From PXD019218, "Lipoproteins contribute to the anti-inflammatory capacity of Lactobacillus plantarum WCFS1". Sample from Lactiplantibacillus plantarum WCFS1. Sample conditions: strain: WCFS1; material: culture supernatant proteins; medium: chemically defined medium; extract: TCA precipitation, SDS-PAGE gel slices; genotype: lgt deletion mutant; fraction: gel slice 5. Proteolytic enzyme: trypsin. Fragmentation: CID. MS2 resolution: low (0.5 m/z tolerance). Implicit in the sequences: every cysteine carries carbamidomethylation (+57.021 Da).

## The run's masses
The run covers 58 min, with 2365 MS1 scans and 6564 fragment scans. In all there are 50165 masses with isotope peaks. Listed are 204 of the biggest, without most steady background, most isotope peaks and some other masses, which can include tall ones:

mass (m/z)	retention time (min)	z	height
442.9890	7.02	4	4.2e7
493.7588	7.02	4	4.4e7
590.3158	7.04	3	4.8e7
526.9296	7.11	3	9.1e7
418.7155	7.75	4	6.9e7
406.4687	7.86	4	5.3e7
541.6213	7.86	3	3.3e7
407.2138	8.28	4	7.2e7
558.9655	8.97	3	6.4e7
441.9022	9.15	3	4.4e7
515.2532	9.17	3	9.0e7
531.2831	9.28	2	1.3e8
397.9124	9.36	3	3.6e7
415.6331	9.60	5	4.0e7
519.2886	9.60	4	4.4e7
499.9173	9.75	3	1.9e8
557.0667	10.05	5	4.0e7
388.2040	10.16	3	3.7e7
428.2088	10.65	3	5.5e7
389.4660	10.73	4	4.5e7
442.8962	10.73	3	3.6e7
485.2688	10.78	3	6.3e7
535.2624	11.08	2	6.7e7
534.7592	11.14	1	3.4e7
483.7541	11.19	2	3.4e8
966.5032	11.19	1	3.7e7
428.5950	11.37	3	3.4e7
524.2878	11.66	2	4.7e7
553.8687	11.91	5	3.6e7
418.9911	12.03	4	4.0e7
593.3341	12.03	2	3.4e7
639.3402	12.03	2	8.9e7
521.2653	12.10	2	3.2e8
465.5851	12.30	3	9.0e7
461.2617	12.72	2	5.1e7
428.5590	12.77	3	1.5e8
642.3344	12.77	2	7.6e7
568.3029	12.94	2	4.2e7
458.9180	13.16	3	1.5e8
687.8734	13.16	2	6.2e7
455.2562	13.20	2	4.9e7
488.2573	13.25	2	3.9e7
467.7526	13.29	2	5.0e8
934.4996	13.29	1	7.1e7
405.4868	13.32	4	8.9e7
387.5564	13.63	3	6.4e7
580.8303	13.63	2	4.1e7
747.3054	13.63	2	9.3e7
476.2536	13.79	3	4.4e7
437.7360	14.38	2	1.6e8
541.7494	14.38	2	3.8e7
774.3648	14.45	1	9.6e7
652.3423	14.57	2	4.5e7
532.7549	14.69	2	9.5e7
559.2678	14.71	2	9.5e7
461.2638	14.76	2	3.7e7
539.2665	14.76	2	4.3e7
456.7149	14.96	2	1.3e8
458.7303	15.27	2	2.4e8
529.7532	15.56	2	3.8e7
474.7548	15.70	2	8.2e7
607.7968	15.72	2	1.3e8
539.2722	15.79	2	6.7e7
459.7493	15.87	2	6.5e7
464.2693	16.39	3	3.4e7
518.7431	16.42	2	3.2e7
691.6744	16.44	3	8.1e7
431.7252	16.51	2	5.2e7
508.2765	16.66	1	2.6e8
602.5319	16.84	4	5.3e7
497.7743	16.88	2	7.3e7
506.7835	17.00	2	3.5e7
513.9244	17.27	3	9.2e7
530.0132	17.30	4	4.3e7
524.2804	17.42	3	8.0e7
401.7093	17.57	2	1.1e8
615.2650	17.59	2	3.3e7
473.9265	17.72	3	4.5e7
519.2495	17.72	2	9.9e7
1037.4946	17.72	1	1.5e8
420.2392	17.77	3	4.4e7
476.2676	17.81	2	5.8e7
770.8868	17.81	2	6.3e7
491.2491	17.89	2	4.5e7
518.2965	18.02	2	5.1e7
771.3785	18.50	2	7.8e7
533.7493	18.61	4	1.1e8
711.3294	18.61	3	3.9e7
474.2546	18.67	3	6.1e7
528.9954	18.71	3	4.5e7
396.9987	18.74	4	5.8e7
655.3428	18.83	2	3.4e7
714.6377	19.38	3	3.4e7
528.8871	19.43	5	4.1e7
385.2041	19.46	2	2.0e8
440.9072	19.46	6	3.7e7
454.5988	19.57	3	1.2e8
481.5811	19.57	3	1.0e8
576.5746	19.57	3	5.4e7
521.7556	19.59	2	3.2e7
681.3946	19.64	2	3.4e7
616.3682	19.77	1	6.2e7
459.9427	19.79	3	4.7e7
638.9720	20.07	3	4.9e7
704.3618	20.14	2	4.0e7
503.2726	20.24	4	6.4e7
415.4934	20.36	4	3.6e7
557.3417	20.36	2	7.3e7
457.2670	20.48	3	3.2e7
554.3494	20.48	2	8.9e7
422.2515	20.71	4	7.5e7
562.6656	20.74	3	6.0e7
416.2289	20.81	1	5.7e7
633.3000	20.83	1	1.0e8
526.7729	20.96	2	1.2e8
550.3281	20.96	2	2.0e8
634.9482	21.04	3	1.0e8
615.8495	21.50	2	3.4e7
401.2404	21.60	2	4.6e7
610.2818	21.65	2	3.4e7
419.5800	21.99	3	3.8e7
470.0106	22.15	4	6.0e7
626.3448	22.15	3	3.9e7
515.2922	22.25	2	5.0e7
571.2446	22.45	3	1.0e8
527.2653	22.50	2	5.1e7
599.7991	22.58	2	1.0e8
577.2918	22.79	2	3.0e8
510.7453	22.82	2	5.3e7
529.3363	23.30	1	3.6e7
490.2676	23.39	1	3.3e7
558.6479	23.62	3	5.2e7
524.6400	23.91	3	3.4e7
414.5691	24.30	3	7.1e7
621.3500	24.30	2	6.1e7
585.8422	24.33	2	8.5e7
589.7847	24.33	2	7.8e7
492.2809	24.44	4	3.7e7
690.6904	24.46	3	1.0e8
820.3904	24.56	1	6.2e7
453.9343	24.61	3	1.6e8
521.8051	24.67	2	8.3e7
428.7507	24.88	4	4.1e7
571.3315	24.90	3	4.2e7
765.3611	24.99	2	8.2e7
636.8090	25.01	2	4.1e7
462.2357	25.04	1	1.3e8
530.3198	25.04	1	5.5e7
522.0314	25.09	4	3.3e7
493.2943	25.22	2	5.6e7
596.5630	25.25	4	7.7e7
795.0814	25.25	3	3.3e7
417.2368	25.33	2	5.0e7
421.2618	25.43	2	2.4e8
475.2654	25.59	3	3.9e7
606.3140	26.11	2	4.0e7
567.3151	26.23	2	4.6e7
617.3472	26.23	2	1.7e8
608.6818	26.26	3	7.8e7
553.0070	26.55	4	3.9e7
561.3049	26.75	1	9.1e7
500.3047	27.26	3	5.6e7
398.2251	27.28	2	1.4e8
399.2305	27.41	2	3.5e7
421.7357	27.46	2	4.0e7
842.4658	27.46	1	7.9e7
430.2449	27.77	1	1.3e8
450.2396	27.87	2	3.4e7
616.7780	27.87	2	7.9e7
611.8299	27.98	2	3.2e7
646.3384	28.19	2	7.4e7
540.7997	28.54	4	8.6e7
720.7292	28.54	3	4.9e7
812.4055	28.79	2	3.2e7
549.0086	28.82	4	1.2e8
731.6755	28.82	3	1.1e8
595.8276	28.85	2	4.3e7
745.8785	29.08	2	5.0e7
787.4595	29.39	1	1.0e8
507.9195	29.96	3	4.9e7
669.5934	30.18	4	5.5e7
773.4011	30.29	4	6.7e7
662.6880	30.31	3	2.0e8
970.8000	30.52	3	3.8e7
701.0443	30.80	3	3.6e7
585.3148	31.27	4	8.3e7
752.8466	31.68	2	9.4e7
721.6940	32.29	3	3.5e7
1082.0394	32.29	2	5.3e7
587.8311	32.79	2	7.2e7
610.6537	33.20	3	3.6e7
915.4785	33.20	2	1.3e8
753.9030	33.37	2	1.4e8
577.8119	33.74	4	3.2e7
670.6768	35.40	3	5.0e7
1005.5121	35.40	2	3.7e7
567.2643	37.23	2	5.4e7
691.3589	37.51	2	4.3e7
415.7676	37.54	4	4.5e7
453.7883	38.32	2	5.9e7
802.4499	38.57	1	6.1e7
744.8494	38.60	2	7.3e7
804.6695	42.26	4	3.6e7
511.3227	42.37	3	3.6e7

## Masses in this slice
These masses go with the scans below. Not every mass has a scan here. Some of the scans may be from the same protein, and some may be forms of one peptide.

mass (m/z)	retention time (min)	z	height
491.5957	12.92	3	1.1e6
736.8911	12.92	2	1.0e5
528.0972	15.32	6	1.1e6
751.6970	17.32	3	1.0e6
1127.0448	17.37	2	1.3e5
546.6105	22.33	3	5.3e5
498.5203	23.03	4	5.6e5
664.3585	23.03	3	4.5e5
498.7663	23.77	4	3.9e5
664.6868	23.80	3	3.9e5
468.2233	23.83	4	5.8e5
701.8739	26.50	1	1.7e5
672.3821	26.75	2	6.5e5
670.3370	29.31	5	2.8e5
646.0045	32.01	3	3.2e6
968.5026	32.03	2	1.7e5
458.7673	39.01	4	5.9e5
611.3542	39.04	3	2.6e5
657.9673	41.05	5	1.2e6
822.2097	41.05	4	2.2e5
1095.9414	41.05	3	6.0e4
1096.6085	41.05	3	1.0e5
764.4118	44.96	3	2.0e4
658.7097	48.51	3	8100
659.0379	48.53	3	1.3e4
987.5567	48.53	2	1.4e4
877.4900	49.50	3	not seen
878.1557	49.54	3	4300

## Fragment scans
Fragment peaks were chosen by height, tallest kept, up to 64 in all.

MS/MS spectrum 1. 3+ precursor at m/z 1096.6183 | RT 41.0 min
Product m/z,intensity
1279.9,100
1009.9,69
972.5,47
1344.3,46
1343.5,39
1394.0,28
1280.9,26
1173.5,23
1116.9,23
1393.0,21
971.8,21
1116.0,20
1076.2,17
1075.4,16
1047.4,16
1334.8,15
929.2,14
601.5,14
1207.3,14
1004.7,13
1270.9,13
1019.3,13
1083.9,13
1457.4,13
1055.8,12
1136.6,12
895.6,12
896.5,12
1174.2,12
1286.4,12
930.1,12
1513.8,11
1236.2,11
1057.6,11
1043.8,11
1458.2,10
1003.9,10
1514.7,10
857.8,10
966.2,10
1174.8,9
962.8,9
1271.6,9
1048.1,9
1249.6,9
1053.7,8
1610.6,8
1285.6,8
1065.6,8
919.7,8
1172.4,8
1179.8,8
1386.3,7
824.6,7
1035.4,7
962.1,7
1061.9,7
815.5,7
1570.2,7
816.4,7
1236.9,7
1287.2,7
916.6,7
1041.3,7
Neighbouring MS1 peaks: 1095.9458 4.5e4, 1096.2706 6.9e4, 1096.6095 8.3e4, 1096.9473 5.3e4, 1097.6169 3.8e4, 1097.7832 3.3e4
Peak assignments:
y(23)++: 1279.9
b(28)+++ or b(19)-H2O++: 1009.9
b(25)++: 1343.5
y(21)++: 1173.5
y(20)++: 1116.0
b(20)++: 1075.4
b(29)+++ or y(9)-H2O: 1047.4
y(5): 601.5
b(19)++: 1019.3
b(27)++: 1457.4
y(10): 1136.6
b(28)++: 1513.8
b(23)++: 1236.2
b(24)+++: 857.8
y(11): 1249.6
b(24)++: 1285.6
y(9): 1065.6
y(7): 815.5
b(29)++: 1570.2
y(16)++: 916.6
Assignment: INSSVVKPDDAATRGQIFHIAHLVDVEIIK at M+2 [secure]
From: Large ribosomal subunit protein uL30 (rpmD, Q88XW8)

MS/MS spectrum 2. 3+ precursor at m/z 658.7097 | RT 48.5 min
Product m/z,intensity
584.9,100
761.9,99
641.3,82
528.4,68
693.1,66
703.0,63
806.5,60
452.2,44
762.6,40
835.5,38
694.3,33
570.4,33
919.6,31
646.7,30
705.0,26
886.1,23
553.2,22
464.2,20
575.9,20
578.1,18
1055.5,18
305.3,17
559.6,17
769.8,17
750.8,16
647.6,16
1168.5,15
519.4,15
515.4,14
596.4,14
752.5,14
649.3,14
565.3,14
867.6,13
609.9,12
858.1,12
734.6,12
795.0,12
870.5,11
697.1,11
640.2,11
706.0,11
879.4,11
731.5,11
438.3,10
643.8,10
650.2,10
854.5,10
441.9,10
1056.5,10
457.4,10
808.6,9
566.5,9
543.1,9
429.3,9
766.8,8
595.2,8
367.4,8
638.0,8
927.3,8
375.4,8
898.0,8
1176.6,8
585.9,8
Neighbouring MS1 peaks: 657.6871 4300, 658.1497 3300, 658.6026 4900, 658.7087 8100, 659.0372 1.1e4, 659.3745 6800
Peak assignments:
b(11)++: 584.9
b(14)++: 761.9
b(12)++: 641.3
b(10)++: 528.4
y(6): 693.1
y(12)++: 703.0
y(7): 806.5
y(4): 452.2
b(15)++: 835.5
y(6) isotope: 694.3
b(6): 570.4
y(8): 919.6
b(16)++: 886.1
b(6)-NH3: 553.2
b(9)++: 464.2
b(11)-H2O++: 575.9
b(10): 1055.5
y(3): 305.3
b(11): 1168.5
b(10)-H2O++: 519.4
y(5): 565.3
b(10) isotope: 1056.5
b(5): 457.4
Assignment: AGITNLTQQQLIQIFTGK [secure]
From: Phosphate-binding protein (pstE, F9ULX3)

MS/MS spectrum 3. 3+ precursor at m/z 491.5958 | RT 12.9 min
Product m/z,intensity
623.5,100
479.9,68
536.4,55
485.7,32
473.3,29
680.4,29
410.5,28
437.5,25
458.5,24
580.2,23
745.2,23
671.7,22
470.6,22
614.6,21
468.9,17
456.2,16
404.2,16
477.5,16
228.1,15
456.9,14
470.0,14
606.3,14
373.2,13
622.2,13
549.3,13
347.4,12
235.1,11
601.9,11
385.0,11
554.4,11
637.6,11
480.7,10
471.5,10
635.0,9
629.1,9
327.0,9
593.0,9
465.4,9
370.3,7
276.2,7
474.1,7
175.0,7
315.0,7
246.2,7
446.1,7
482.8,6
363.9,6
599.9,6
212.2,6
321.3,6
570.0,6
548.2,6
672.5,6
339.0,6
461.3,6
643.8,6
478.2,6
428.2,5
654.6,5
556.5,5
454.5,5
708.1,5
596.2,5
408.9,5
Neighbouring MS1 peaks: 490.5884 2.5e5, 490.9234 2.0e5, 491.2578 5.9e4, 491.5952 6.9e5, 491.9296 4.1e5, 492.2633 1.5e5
Peak assignments:
y(12)++: 623.5
y(10)++: 536.4
precursor-H2O+++: 485.7
y(13)++: 680.4
y(8)++: 437.5
y(7): 745.2
b(2): 228.1
y(7)++: 373.2
y(3): 347.4
y(2): 276.2
y(1): 175.0
b(3): 315.0
Assignment: INSSVVKPDDAATR [secure]
From: Large ribosomal subunit protein uL30 (rpmD, Q88XW8)

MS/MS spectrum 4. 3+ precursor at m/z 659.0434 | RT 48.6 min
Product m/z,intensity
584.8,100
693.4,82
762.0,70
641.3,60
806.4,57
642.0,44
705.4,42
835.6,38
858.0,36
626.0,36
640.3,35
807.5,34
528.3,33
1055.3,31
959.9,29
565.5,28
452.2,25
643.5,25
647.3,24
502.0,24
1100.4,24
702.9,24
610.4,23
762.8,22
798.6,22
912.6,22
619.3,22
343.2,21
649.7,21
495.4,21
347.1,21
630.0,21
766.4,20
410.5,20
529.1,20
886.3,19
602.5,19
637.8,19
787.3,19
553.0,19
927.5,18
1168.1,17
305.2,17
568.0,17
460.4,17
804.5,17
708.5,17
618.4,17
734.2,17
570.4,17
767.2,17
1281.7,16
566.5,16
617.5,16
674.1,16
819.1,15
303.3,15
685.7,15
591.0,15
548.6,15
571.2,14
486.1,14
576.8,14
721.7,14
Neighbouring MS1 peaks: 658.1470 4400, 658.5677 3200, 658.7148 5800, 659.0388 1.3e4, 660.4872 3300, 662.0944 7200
Peak assignments:
b(11)++: 584.8
y(6): 693.4
b(14)++: 762.0
b(12)++: 641.3
y(7): 806.4
b(13)++: 705.4
b(15)++: 835.6
y(7) isotope: 807.5
b(10)++: 528.3
y(4): 452.2
y(12)++: 702.9
b(4): 343.2
y(6)++: 347.1
b(9): 927.5
y(3): 305.2
y(8)++: 460.4
b(12): 1281.7
Assignment: AGITNLTQQQLIQIFTGK at M+1 [secure]
From: Phosphate-binding protein (pstE, F9ULX3)

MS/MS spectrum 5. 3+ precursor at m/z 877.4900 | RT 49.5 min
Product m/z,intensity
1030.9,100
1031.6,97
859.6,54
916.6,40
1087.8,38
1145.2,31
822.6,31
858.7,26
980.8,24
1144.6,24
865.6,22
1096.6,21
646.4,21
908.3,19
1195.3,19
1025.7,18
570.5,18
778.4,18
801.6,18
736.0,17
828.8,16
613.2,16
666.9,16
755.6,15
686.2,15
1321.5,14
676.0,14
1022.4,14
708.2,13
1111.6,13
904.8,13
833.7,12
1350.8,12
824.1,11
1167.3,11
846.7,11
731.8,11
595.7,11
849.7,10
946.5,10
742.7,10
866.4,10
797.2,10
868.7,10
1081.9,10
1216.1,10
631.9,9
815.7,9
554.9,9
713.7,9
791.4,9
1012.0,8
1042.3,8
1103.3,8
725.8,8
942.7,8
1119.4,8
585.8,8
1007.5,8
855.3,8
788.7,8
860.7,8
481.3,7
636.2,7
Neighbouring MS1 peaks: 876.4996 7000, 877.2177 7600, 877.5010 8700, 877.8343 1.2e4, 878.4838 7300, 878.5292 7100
Peak assignments:
y(17)++: 1030.9
y(15)++: 916.6
y(18)++: 1087.8
y(16)++: 980.8
y(19)++: 1144.6
y(20)++: 1195.3
b(6): 570.5
y(12)++: 731.8
y(9)++: 554.9
y(18)+++: 725.8
y(13)++: 788.7
y(8)++: 481.3
Assignment: AGITNLTQQQLIQIFTGKVTNWR [secure]
From: Phosphate-binding protein (pstE, F9ULX3)

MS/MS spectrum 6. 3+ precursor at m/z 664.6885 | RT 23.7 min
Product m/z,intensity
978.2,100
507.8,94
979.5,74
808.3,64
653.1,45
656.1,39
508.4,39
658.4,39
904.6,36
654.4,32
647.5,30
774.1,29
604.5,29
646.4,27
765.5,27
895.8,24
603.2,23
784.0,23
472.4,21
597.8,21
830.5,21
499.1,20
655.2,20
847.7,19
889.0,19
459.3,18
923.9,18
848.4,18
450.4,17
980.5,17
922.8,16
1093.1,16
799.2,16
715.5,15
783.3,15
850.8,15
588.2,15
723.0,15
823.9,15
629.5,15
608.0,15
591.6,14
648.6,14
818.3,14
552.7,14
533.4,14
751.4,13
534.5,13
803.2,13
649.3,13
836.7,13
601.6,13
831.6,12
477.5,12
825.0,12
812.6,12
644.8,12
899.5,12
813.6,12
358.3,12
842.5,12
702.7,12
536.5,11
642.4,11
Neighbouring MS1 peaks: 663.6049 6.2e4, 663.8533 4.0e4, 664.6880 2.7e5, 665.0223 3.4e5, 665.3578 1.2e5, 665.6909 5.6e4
Peak assignments:
y(9): 978.2
b(10)++: 507.8
y(7): 808.3
precursor-H2O+++: 658.4
y(17)++: 904.6
b(9)++: 450.4
y(15)++: 783.3
Assignment: AINKSAKADN(+0.98)GLGSFELQK [secure]
From: Lipoprotein (orf25, Q6LWF2)

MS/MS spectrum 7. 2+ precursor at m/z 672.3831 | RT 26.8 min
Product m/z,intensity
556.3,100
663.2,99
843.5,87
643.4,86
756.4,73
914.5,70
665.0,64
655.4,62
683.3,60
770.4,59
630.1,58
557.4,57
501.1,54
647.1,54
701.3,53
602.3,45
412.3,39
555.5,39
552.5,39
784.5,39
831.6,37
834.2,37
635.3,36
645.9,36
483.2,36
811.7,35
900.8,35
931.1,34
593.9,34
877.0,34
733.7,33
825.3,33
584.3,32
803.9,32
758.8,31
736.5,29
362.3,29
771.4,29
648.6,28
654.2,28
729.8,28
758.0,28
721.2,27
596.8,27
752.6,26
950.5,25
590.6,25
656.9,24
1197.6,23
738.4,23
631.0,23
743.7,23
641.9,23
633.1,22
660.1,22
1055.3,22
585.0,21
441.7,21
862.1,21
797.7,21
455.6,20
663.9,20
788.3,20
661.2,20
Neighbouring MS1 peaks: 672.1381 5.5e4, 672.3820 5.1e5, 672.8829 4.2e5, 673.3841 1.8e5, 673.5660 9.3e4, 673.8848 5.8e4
Peak assignments:
y(6): 556.3
precursor-H2O++: 663.2
y(9): 843.5
y(7): 643.4
y(8): 756.4
y(10): 914.5
b(9)-H2O: 770.4
b(8): 701.3
b(6)-H2O: 483.2
b(9)-H2O isotope: 771.4
b(14): 1197.6
y(8)-H2O: 738.4
b(9): 788.3
Assignment: TGSALASLSPAVAAK [secure]
From: Transpeptidase (Penicillin binding protein 2B) (pbp2x, F9UNU7)

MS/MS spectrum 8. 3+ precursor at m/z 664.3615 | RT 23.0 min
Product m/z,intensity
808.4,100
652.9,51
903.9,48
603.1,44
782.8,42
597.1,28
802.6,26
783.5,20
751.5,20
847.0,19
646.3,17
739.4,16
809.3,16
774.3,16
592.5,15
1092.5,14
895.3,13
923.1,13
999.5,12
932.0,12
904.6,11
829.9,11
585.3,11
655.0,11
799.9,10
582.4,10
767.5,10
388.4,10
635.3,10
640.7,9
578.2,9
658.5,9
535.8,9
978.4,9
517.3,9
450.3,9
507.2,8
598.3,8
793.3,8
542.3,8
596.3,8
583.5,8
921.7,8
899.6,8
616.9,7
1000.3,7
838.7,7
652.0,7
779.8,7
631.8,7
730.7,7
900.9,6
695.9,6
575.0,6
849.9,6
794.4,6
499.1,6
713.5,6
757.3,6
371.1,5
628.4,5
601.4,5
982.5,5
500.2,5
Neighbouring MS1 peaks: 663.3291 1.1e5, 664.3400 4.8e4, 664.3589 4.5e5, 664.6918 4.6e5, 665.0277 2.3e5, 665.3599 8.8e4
Against scan 6, this peptide measures about 0.98 Da lighter. Recurring here: that scan's b(9)++, y(7), y(9) and y(15)++.
Peak assignments:
y(7): 808.4
y(17)++: 903.9
y(17)+++: 603.1
y(15)++: 782.8
b(16)++: 802.6
y(6): 751.5
y(16)++: 847.0
y(5)-H2O: 646.3
y(14)++: 739.4
y(7) isotope: 809.3
b(12)++: 592.5
y(10): 1092.5
b(18)++: 923.1
b(6): 585.3
y(3): 388.4
y(18)+++: 640.7
precursor-H2O+++: 658.5
b(11)++: 535.8
y(9): 978.4
y(4): 517.3
b(9)++: 450.3
b(10)++: 507.2
y(8): 921.7
b(9): 899.6
b(17)-H2O++: 849.9
b(7): 713.5
y(3)-NH3: 371.1
Assignment: AINKSAKADNGLGSFELQK [secure]
From: Lipoprotein (orf25, Q6LWF2)

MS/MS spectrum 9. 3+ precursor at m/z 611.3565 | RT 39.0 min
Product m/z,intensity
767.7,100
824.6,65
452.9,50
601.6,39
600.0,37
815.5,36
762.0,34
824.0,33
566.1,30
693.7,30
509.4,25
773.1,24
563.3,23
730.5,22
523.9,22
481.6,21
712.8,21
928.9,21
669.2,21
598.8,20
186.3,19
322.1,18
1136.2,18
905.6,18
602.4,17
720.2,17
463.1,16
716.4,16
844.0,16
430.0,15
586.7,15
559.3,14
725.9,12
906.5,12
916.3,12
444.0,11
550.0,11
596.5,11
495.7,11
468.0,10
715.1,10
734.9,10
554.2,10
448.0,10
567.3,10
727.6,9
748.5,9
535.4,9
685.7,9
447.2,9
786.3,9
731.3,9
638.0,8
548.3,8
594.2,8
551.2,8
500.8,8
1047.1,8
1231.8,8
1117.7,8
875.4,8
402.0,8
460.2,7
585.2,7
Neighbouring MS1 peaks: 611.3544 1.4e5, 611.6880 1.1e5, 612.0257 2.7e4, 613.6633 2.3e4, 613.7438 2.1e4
Peak assignments:
b(7) or y(13)++: 767.7
b(8)++: 452.9
y(5): 601.6
y(7): 815.5
y(14)++: 824.0
b(9)++: 509.4
b(13)++: 730.5
y(8): 928.9
b(2): 186.3
y(5) isotope: 602.4
y(6): 716.4
b(10)++: 559.3
b(8)-H2O++: 444.0
y(14)+++ or b(10)-H2O++: 550.0
b(11): 1231.8
Assignment: GQIFHIAHLVDVEIIK [secure]
From: Large ribosomal subunit protein uL30 (rpmD, Q88XW8)

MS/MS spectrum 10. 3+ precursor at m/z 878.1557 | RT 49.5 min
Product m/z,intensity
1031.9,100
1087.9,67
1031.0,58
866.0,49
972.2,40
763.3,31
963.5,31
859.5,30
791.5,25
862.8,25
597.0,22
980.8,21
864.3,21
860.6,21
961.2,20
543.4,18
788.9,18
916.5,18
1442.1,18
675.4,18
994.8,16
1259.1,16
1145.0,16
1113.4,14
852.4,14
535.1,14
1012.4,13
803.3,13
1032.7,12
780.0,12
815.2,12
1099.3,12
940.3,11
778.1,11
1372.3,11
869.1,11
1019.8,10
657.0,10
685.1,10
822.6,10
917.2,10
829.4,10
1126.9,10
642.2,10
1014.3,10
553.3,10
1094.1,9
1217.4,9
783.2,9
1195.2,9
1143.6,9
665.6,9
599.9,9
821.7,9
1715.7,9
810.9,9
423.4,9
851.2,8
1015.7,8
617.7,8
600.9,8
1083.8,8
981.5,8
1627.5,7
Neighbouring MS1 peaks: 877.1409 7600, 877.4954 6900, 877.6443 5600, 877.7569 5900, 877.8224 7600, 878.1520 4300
Peak assignments:
y(18)++: 1087.9
y(17)++: 1031.0
y(16)++: 980.8
y(13)++: 788.9
y(15)++: 916.5
y(5): 675.4
y(19)++: 1145.0
y(14)++: 852.4
y(6): 803.3
b(6)-NH3: 553.3
y(20)++: 1195.2
Assignment: AGITNLTQQQLIQIFTGKVTNWR at M+2 [uncertain]; alternatively AGITN(+0.98)LTQQQLIQIFTGKVTNWR at M+1 [outside chance]; alternatively AGITNLTQ(+0.98)QQLIQIFTGKVTNWR at M+1 [outside chance]
From: Phosphate-binding protein (pstE, F9ULX3)

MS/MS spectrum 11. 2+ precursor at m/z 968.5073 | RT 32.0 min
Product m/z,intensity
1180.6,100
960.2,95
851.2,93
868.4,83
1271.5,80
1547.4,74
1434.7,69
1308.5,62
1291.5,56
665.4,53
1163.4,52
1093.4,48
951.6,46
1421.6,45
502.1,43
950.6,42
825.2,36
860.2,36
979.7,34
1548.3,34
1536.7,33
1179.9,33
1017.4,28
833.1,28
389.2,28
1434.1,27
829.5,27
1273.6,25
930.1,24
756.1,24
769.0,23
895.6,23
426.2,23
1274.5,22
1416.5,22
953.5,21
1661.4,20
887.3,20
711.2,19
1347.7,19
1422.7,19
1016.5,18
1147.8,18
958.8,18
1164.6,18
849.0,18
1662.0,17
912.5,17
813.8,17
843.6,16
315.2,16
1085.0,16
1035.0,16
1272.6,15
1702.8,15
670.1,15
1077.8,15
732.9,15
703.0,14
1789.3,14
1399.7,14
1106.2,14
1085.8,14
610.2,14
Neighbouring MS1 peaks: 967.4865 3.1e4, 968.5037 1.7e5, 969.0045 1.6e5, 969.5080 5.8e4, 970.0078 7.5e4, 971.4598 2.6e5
Peak assignments:
y(9): 1180.6
precursor-NH3++: 960.2
y(6): 851.2
y(14)++: 868.4
b(11): 1271.5
b(13): 1547.4
b(12): 1434.7
y(10): 1308.5
y(5): 665.4
y(8): 1093.4
y(11): 1421.6
y(4): 502.1
b(8)-H2O: 825.2
b(13) isotope: 1548.3
y(12): 1536.7
y(13)++: 833.1
y(3): 389.2
b(7): 756.1
y(12)++: 769.0
b(15)++: 895.6
b(12)-H2O: 1416.5
y(11)++: 711.2
y(11) isotope: 1422.7
b(11) isotope: 1272.6
b(6)-H2O: 610.2
Assignment: SIAQDLQSNKWYLNQK [secure]
From: Lipoprotein (orf25, Q6LWF2)

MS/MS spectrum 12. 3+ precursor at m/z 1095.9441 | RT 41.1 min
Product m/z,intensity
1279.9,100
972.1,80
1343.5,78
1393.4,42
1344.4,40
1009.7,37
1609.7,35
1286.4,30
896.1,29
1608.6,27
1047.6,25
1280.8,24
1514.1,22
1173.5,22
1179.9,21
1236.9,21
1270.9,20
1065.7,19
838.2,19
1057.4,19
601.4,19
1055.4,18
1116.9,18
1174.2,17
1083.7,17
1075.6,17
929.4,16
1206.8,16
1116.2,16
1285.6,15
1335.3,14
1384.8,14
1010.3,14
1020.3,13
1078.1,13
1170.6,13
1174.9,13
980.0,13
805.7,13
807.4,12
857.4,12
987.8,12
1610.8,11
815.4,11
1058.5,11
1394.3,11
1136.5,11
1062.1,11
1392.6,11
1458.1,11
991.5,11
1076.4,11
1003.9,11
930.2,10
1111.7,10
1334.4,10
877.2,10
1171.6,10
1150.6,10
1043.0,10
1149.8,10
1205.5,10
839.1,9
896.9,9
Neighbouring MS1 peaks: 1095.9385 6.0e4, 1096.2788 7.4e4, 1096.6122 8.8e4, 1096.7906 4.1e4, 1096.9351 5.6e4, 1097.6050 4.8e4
Against scan 9, this peptide measures about 1453.76 Da heavier. Recurring here: that scan's y(5) and y(7). Moved by the same mass, divided by the ion's charge: scan 9's b(8)++ to 1179.9 (b(22)++ here).
Peak assignments:
y(23)++: 1279.9
b(27)+++: 972.1
b(25)++: 1343.5
y(25)++: 1393.4
b(28)+++: 1009.7
y(9)-H2O or b(29)+++: 1047.6
b(28)++: 1514.1
y(21)++: 1173.5
b(22)++: 1179.9
y(9): 1065.7
y(5): 601.4
b(10): 1055.4
b(20)++: 1075.6
y(20)++: 1116.2
b(24)++: 1285.6
y(7): 815.4
y(10): 1136.5
y(27)+++: 991.5
b(17)++: 877.2
Assignment: INSSVVKPDDAATRGQIFHIAHLVDVEIIK [probable]
From: Large ribosomal subunit protein uL30 (rpmD, Q88XW8)

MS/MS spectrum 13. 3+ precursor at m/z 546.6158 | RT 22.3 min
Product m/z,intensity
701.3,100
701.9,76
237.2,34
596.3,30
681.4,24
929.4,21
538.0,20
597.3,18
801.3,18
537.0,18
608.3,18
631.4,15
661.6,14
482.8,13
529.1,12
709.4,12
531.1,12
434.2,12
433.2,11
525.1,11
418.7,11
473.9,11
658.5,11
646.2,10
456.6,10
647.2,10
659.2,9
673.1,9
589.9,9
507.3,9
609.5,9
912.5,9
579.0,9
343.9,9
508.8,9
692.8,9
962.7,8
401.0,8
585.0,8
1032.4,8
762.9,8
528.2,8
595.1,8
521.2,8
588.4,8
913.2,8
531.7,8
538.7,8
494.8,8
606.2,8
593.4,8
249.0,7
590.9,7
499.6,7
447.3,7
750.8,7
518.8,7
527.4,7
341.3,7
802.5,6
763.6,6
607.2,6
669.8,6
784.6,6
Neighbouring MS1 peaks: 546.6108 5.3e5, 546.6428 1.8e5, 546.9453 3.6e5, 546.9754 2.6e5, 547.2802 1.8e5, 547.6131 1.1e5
Peak assignments:
y(12)++: 701.3
b(2): 237.2
b(5): 596.3
y(8): 929.4
y(7): 801.3
b(6): 709.4
b(4): 433.2
y(6)++: 343.9
y(13)++: 750.8
y(3): 341.3
y(7) isotope: 802.5
Assignment: HVPVYIQDDMVGHK [probable]
From: Small ribosomal subunit protein uS19 (rpsS, Q88XY2)

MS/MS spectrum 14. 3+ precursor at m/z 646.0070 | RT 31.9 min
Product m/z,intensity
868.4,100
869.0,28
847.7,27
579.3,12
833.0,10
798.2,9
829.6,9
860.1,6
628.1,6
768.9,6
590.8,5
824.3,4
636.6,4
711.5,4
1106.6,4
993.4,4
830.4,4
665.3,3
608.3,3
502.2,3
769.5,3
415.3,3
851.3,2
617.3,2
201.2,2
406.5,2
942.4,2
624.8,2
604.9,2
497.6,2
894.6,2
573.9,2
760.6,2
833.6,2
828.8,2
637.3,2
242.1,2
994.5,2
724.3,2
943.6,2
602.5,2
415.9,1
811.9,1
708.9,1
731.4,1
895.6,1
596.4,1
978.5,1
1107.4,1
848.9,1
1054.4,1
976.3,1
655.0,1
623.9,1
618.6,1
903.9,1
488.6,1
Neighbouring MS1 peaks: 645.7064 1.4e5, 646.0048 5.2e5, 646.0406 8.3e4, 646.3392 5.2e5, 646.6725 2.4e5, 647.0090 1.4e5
Same neutral mass as scan 11, at another charge and at about the same time. The peaks in common include that scan's y(4), y(5), y(6), y(11)++, y(12)++, y(13)++ and y(14)++.
Peak assignments:
y(14)++: 868.4
y(14)+++: 579.3
y(13)++: 833.0
b(6): 628.1
y(12)++: 768.9
y(9)++: 590.8
b(11)++: 636.6
y(11)++: 711.5
y(5): 665.3
y(4): 502.2
y(6): 851.3
b(2): 201.2
Assignment: SIAQDLQSNKWYLNQK [secure]
From: Lipoprotein (orf25, Q6LWF2)

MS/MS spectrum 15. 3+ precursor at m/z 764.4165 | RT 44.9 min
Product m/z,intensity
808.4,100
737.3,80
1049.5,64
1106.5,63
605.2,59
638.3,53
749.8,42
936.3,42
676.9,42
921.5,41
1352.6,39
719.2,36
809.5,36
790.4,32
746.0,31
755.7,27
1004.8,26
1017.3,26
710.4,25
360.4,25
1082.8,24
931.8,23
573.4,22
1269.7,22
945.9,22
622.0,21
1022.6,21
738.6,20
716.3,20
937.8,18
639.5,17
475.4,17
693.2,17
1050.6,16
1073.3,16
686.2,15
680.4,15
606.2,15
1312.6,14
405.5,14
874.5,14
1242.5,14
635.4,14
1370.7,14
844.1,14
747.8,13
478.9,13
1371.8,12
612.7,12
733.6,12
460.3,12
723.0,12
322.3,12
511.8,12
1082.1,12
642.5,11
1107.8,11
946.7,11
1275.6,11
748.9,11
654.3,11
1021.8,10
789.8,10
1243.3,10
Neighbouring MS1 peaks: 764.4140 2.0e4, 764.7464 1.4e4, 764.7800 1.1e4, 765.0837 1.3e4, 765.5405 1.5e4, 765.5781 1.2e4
Peak assignments:
y(7): 808.4
y(6): 737.3
b(9): 1049.5
b(10): 1106.5
b(5): 605.2
y(5): 638.3
b(8): 936.3
b(12)-H2O++: 676.9
y(8): 921.5
y(7) isotope: 809.5
b(11): 1269.7
y(11)++: 622.0
y(9): 1022.6
y(5) isotope: 639.5
y(4): 475.4
b(9) isotope: 1050.6
b(19)++: 1073.3
b(12)++: 686.2
b(5) isotope: 606.2
y(11): 1242.5
b(11)++: 635.4
b(12): 1370.7
y(15)++: 844.1
b(12) isotope: 1371.8
b(13)-H2O++: 733.6
y(9)++: 511.8
y(11) isotope: 1243.3
Assignment: RSTIFPSFIGYTIAVYDGRK [secure]
From: Small ribosomal subunit protein uS19 (rpsS, Q88XY2)

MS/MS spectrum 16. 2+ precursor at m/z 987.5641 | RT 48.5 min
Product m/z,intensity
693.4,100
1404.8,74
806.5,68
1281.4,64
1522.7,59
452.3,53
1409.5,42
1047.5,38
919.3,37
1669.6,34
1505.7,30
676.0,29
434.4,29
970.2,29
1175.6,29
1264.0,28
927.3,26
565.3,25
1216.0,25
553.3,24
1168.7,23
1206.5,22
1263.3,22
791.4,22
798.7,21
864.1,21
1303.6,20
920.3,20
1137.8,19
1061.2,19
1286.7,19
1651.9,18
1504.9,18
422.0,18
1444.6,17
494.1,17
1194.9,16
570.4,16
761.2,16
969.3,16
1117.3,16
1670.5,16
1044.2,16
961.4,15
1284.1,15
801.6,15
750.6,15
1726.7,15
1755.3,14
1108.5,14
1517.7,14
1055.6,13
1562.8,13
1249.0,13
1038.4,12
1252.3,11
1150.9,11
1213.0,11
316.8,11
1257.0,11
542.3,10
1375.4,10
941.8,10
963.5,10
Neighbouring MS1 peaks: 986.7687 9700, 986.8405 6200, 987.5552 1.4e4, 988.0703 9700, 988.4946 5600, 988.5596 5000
The same neutral mass as scan 2, at another charge and at about the same time. The peaks in common include scan 2's b(6), b(10), b(11), y(4), y(5), y(6), y(7) and y(8).
Peak assignments:
y(6): 693.4
y(12): 1404.8
y(7): 806.5
b(12): 1281.4
b(14): 1522.7
y(4): 452.3
b(13): 1409.5
y(9): 1047.5
y(8): 919.3
b(15): 1669.6
b(14)-NH3: 1505.7
y(10): 1175.6
b(9): 927.3
y(5): 565.3
b(6)-NH3: 553.3
b(11): 1168.7
y(11): 1303.6
y(8) isotope: 920.3
y(11)-NH3: 1286.7
b(15)-H2O: 1651.9
b(14)-H2O: 1504.9
b(6): 570.4
b(15) isotope: 1670.5
y(13): 1517.7
b(10): 1055.6
b(10)-NH3: 1038.4
a(6): 542.3
Assignment: AGITNLTQQQLIQIFTGK [secure]
From: Phosphate-binding protein (pstE, F9ULX3)

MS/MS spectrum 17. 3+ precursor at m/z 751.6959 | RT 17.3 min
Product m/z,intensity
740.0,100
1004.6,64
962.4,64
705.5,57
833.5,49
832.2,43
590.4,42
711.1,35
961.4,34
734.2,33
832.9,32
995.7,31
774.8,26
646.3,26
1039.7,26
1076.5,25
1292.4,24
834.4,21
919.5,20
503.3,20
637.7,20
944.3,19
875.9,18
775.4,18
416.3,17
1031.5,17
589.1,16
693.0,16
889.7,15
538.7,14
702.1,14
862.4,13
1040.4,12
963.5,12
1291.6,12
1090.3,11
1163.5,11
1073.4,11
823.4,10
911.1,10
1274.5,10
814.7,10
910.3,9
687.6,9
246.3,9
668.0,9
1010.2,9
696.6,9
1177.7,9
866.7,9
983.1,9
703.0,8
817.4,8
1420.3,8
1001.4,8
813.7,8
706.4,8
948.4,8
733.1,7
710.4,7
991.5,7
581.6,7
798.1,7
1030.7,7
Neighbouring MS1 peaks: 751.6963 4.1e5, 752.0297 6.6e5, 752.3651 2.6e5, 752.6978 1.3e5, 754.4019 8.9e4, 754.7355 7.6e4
Peak assignments:
y(14)++: 740.0
b(19)++: 1004.6
y(9): 962.4
y(7): 705.5
y(8): 833.5
b(15)++: 832.2
y(6): 590.4
b(13)++: 711.1
b(9): 961.4
b(19)-H2O++: 995.7
b(14)++: 774.8
b(12)++: 646.3
b(10): 1076.5
y(8) isotope: 834.4
b(17)++: 919.5
y(5): 503.3
b(16)++: 875.9
b(7): 775.4
y(4): 416.3
y(11)++: 589.1
y(17)++: 889.7
b(10)++: 538.7
b(13)-H2O++: 702.1
b(8): 862.4
b(20)++: 1040.4
y(9) isotope: 963.5
b(12): 1291.6
b(11): 1163.5
b(15)-H2O++: 823.4
y(2): 246.3
y(19)++: 1010.2
y(13)++: 696.6
y(11): 1177.7
y(7) isotope: 706.4
b(18)++: 948.4
Assignment: YALKGNQSVDSQEQDSSGLAR [secure]
From: Phosphate-binding protein (pstE, F9ULX3)

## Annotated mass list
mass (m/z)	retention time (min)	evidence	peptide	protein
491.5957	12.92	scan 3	INSSVVKPDDAATR	rpmD
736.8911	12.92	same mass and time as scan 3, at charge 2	INSSVVKPDDAATR	rpmD
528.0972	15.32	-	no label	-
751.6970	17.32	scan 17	YALKGNQSVDSQEQDSSGLAR	pstE
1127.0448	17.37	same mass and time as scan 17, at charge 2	YALKGNQSVDSQEQDSSGLAR	pstE
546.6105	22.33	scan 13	HVPVYIQDDMVGHK	rpsS
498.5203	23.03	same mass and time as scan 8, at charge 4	AINKSAKADNGLGSFELQK	orf25
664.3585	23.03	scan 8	AINKSAKADNGLGSFELQK	orf25
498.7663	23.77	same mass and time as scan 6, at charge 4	AINKSAKADN(+0.98)GLGSFELQK	orf25
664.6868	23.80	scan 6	AINKSAKADN(+0.98)GLGSFELQK	orf25
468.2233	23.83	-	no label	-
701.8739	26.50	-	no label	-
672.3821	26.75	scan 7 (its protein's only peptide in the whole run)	TGSALASLSPAVAAK	pbp2x (rests on one peptide)
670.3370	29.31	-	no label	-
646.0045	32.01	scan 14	SIAQDLQSNKWYLNQK	orf25
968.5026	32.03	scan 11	SIAQDLQSNKWYLNQK	orf25
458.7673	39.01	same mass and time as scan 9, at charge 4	GQIFHIAHLVDVEIIK	rpmD
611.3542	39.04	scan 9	GQIFHIAHLVDVEIIK	rpmD
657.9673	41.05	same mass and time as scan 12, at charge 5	INSSVVKPDDAATRGQIFHIAHLVDVEIIK	rpmD
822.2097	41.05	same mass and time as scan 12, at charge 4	INSSVVKPDDAATRGQIFHIAHLVDVEIIK	rpmD
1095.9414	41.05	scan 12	INSSVVKPDDAATRGQIFHIAHLVDVEIIK	rpmD
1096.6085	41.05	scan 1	INSSVVKPDDAATRGQIFHIAHLVDVEIIK at M+2	rpmD
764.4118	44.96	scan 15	RSTIFPSFIGYTIAVYDGRK	rpsS
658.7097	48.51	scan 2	AGITNLTQQQLIQIFTGK	pstE
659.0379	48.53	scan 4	AGITNLTQQQLIQIFTGK at M+1	pstE
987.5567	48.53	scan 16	AGITNLTQQQLIQIFTGK	pstE
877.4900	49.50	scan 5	AGITNLTQQQLIQIFTGKVTNWR	pstE
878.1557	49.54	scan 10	AGITNLTQQQLIQIFTGKVTNWR at M+2 (uncertain)	pstE

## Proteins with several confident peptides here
- Scans 1, 3, 9 and 12: 3 peptides of Large ribosomal subunit protein uL30 (rpmD, Q88XW8). These scans cover residues 31-60 of its 60 residues.
- Scans 2, 4, 5, 10, 16 and 17: 3 peptides of Phosphate-binding protein (pstE, F9ULX3). These scans cover residues 120-142 and 169-189 of its 291 residues.
- Scans 6, 8, 11 and 14: 2 peptides of Lipoprotein (orf25, Q6LWF2). These scans cover residues 27-42 and 104-122 of its 124 residues.
- Scans 13 and 15: 2 peptides of Small ribosomal subunit protein uS19 (rpsS, Q88XY2). These scans cover residues 37-70 of its 91 residues.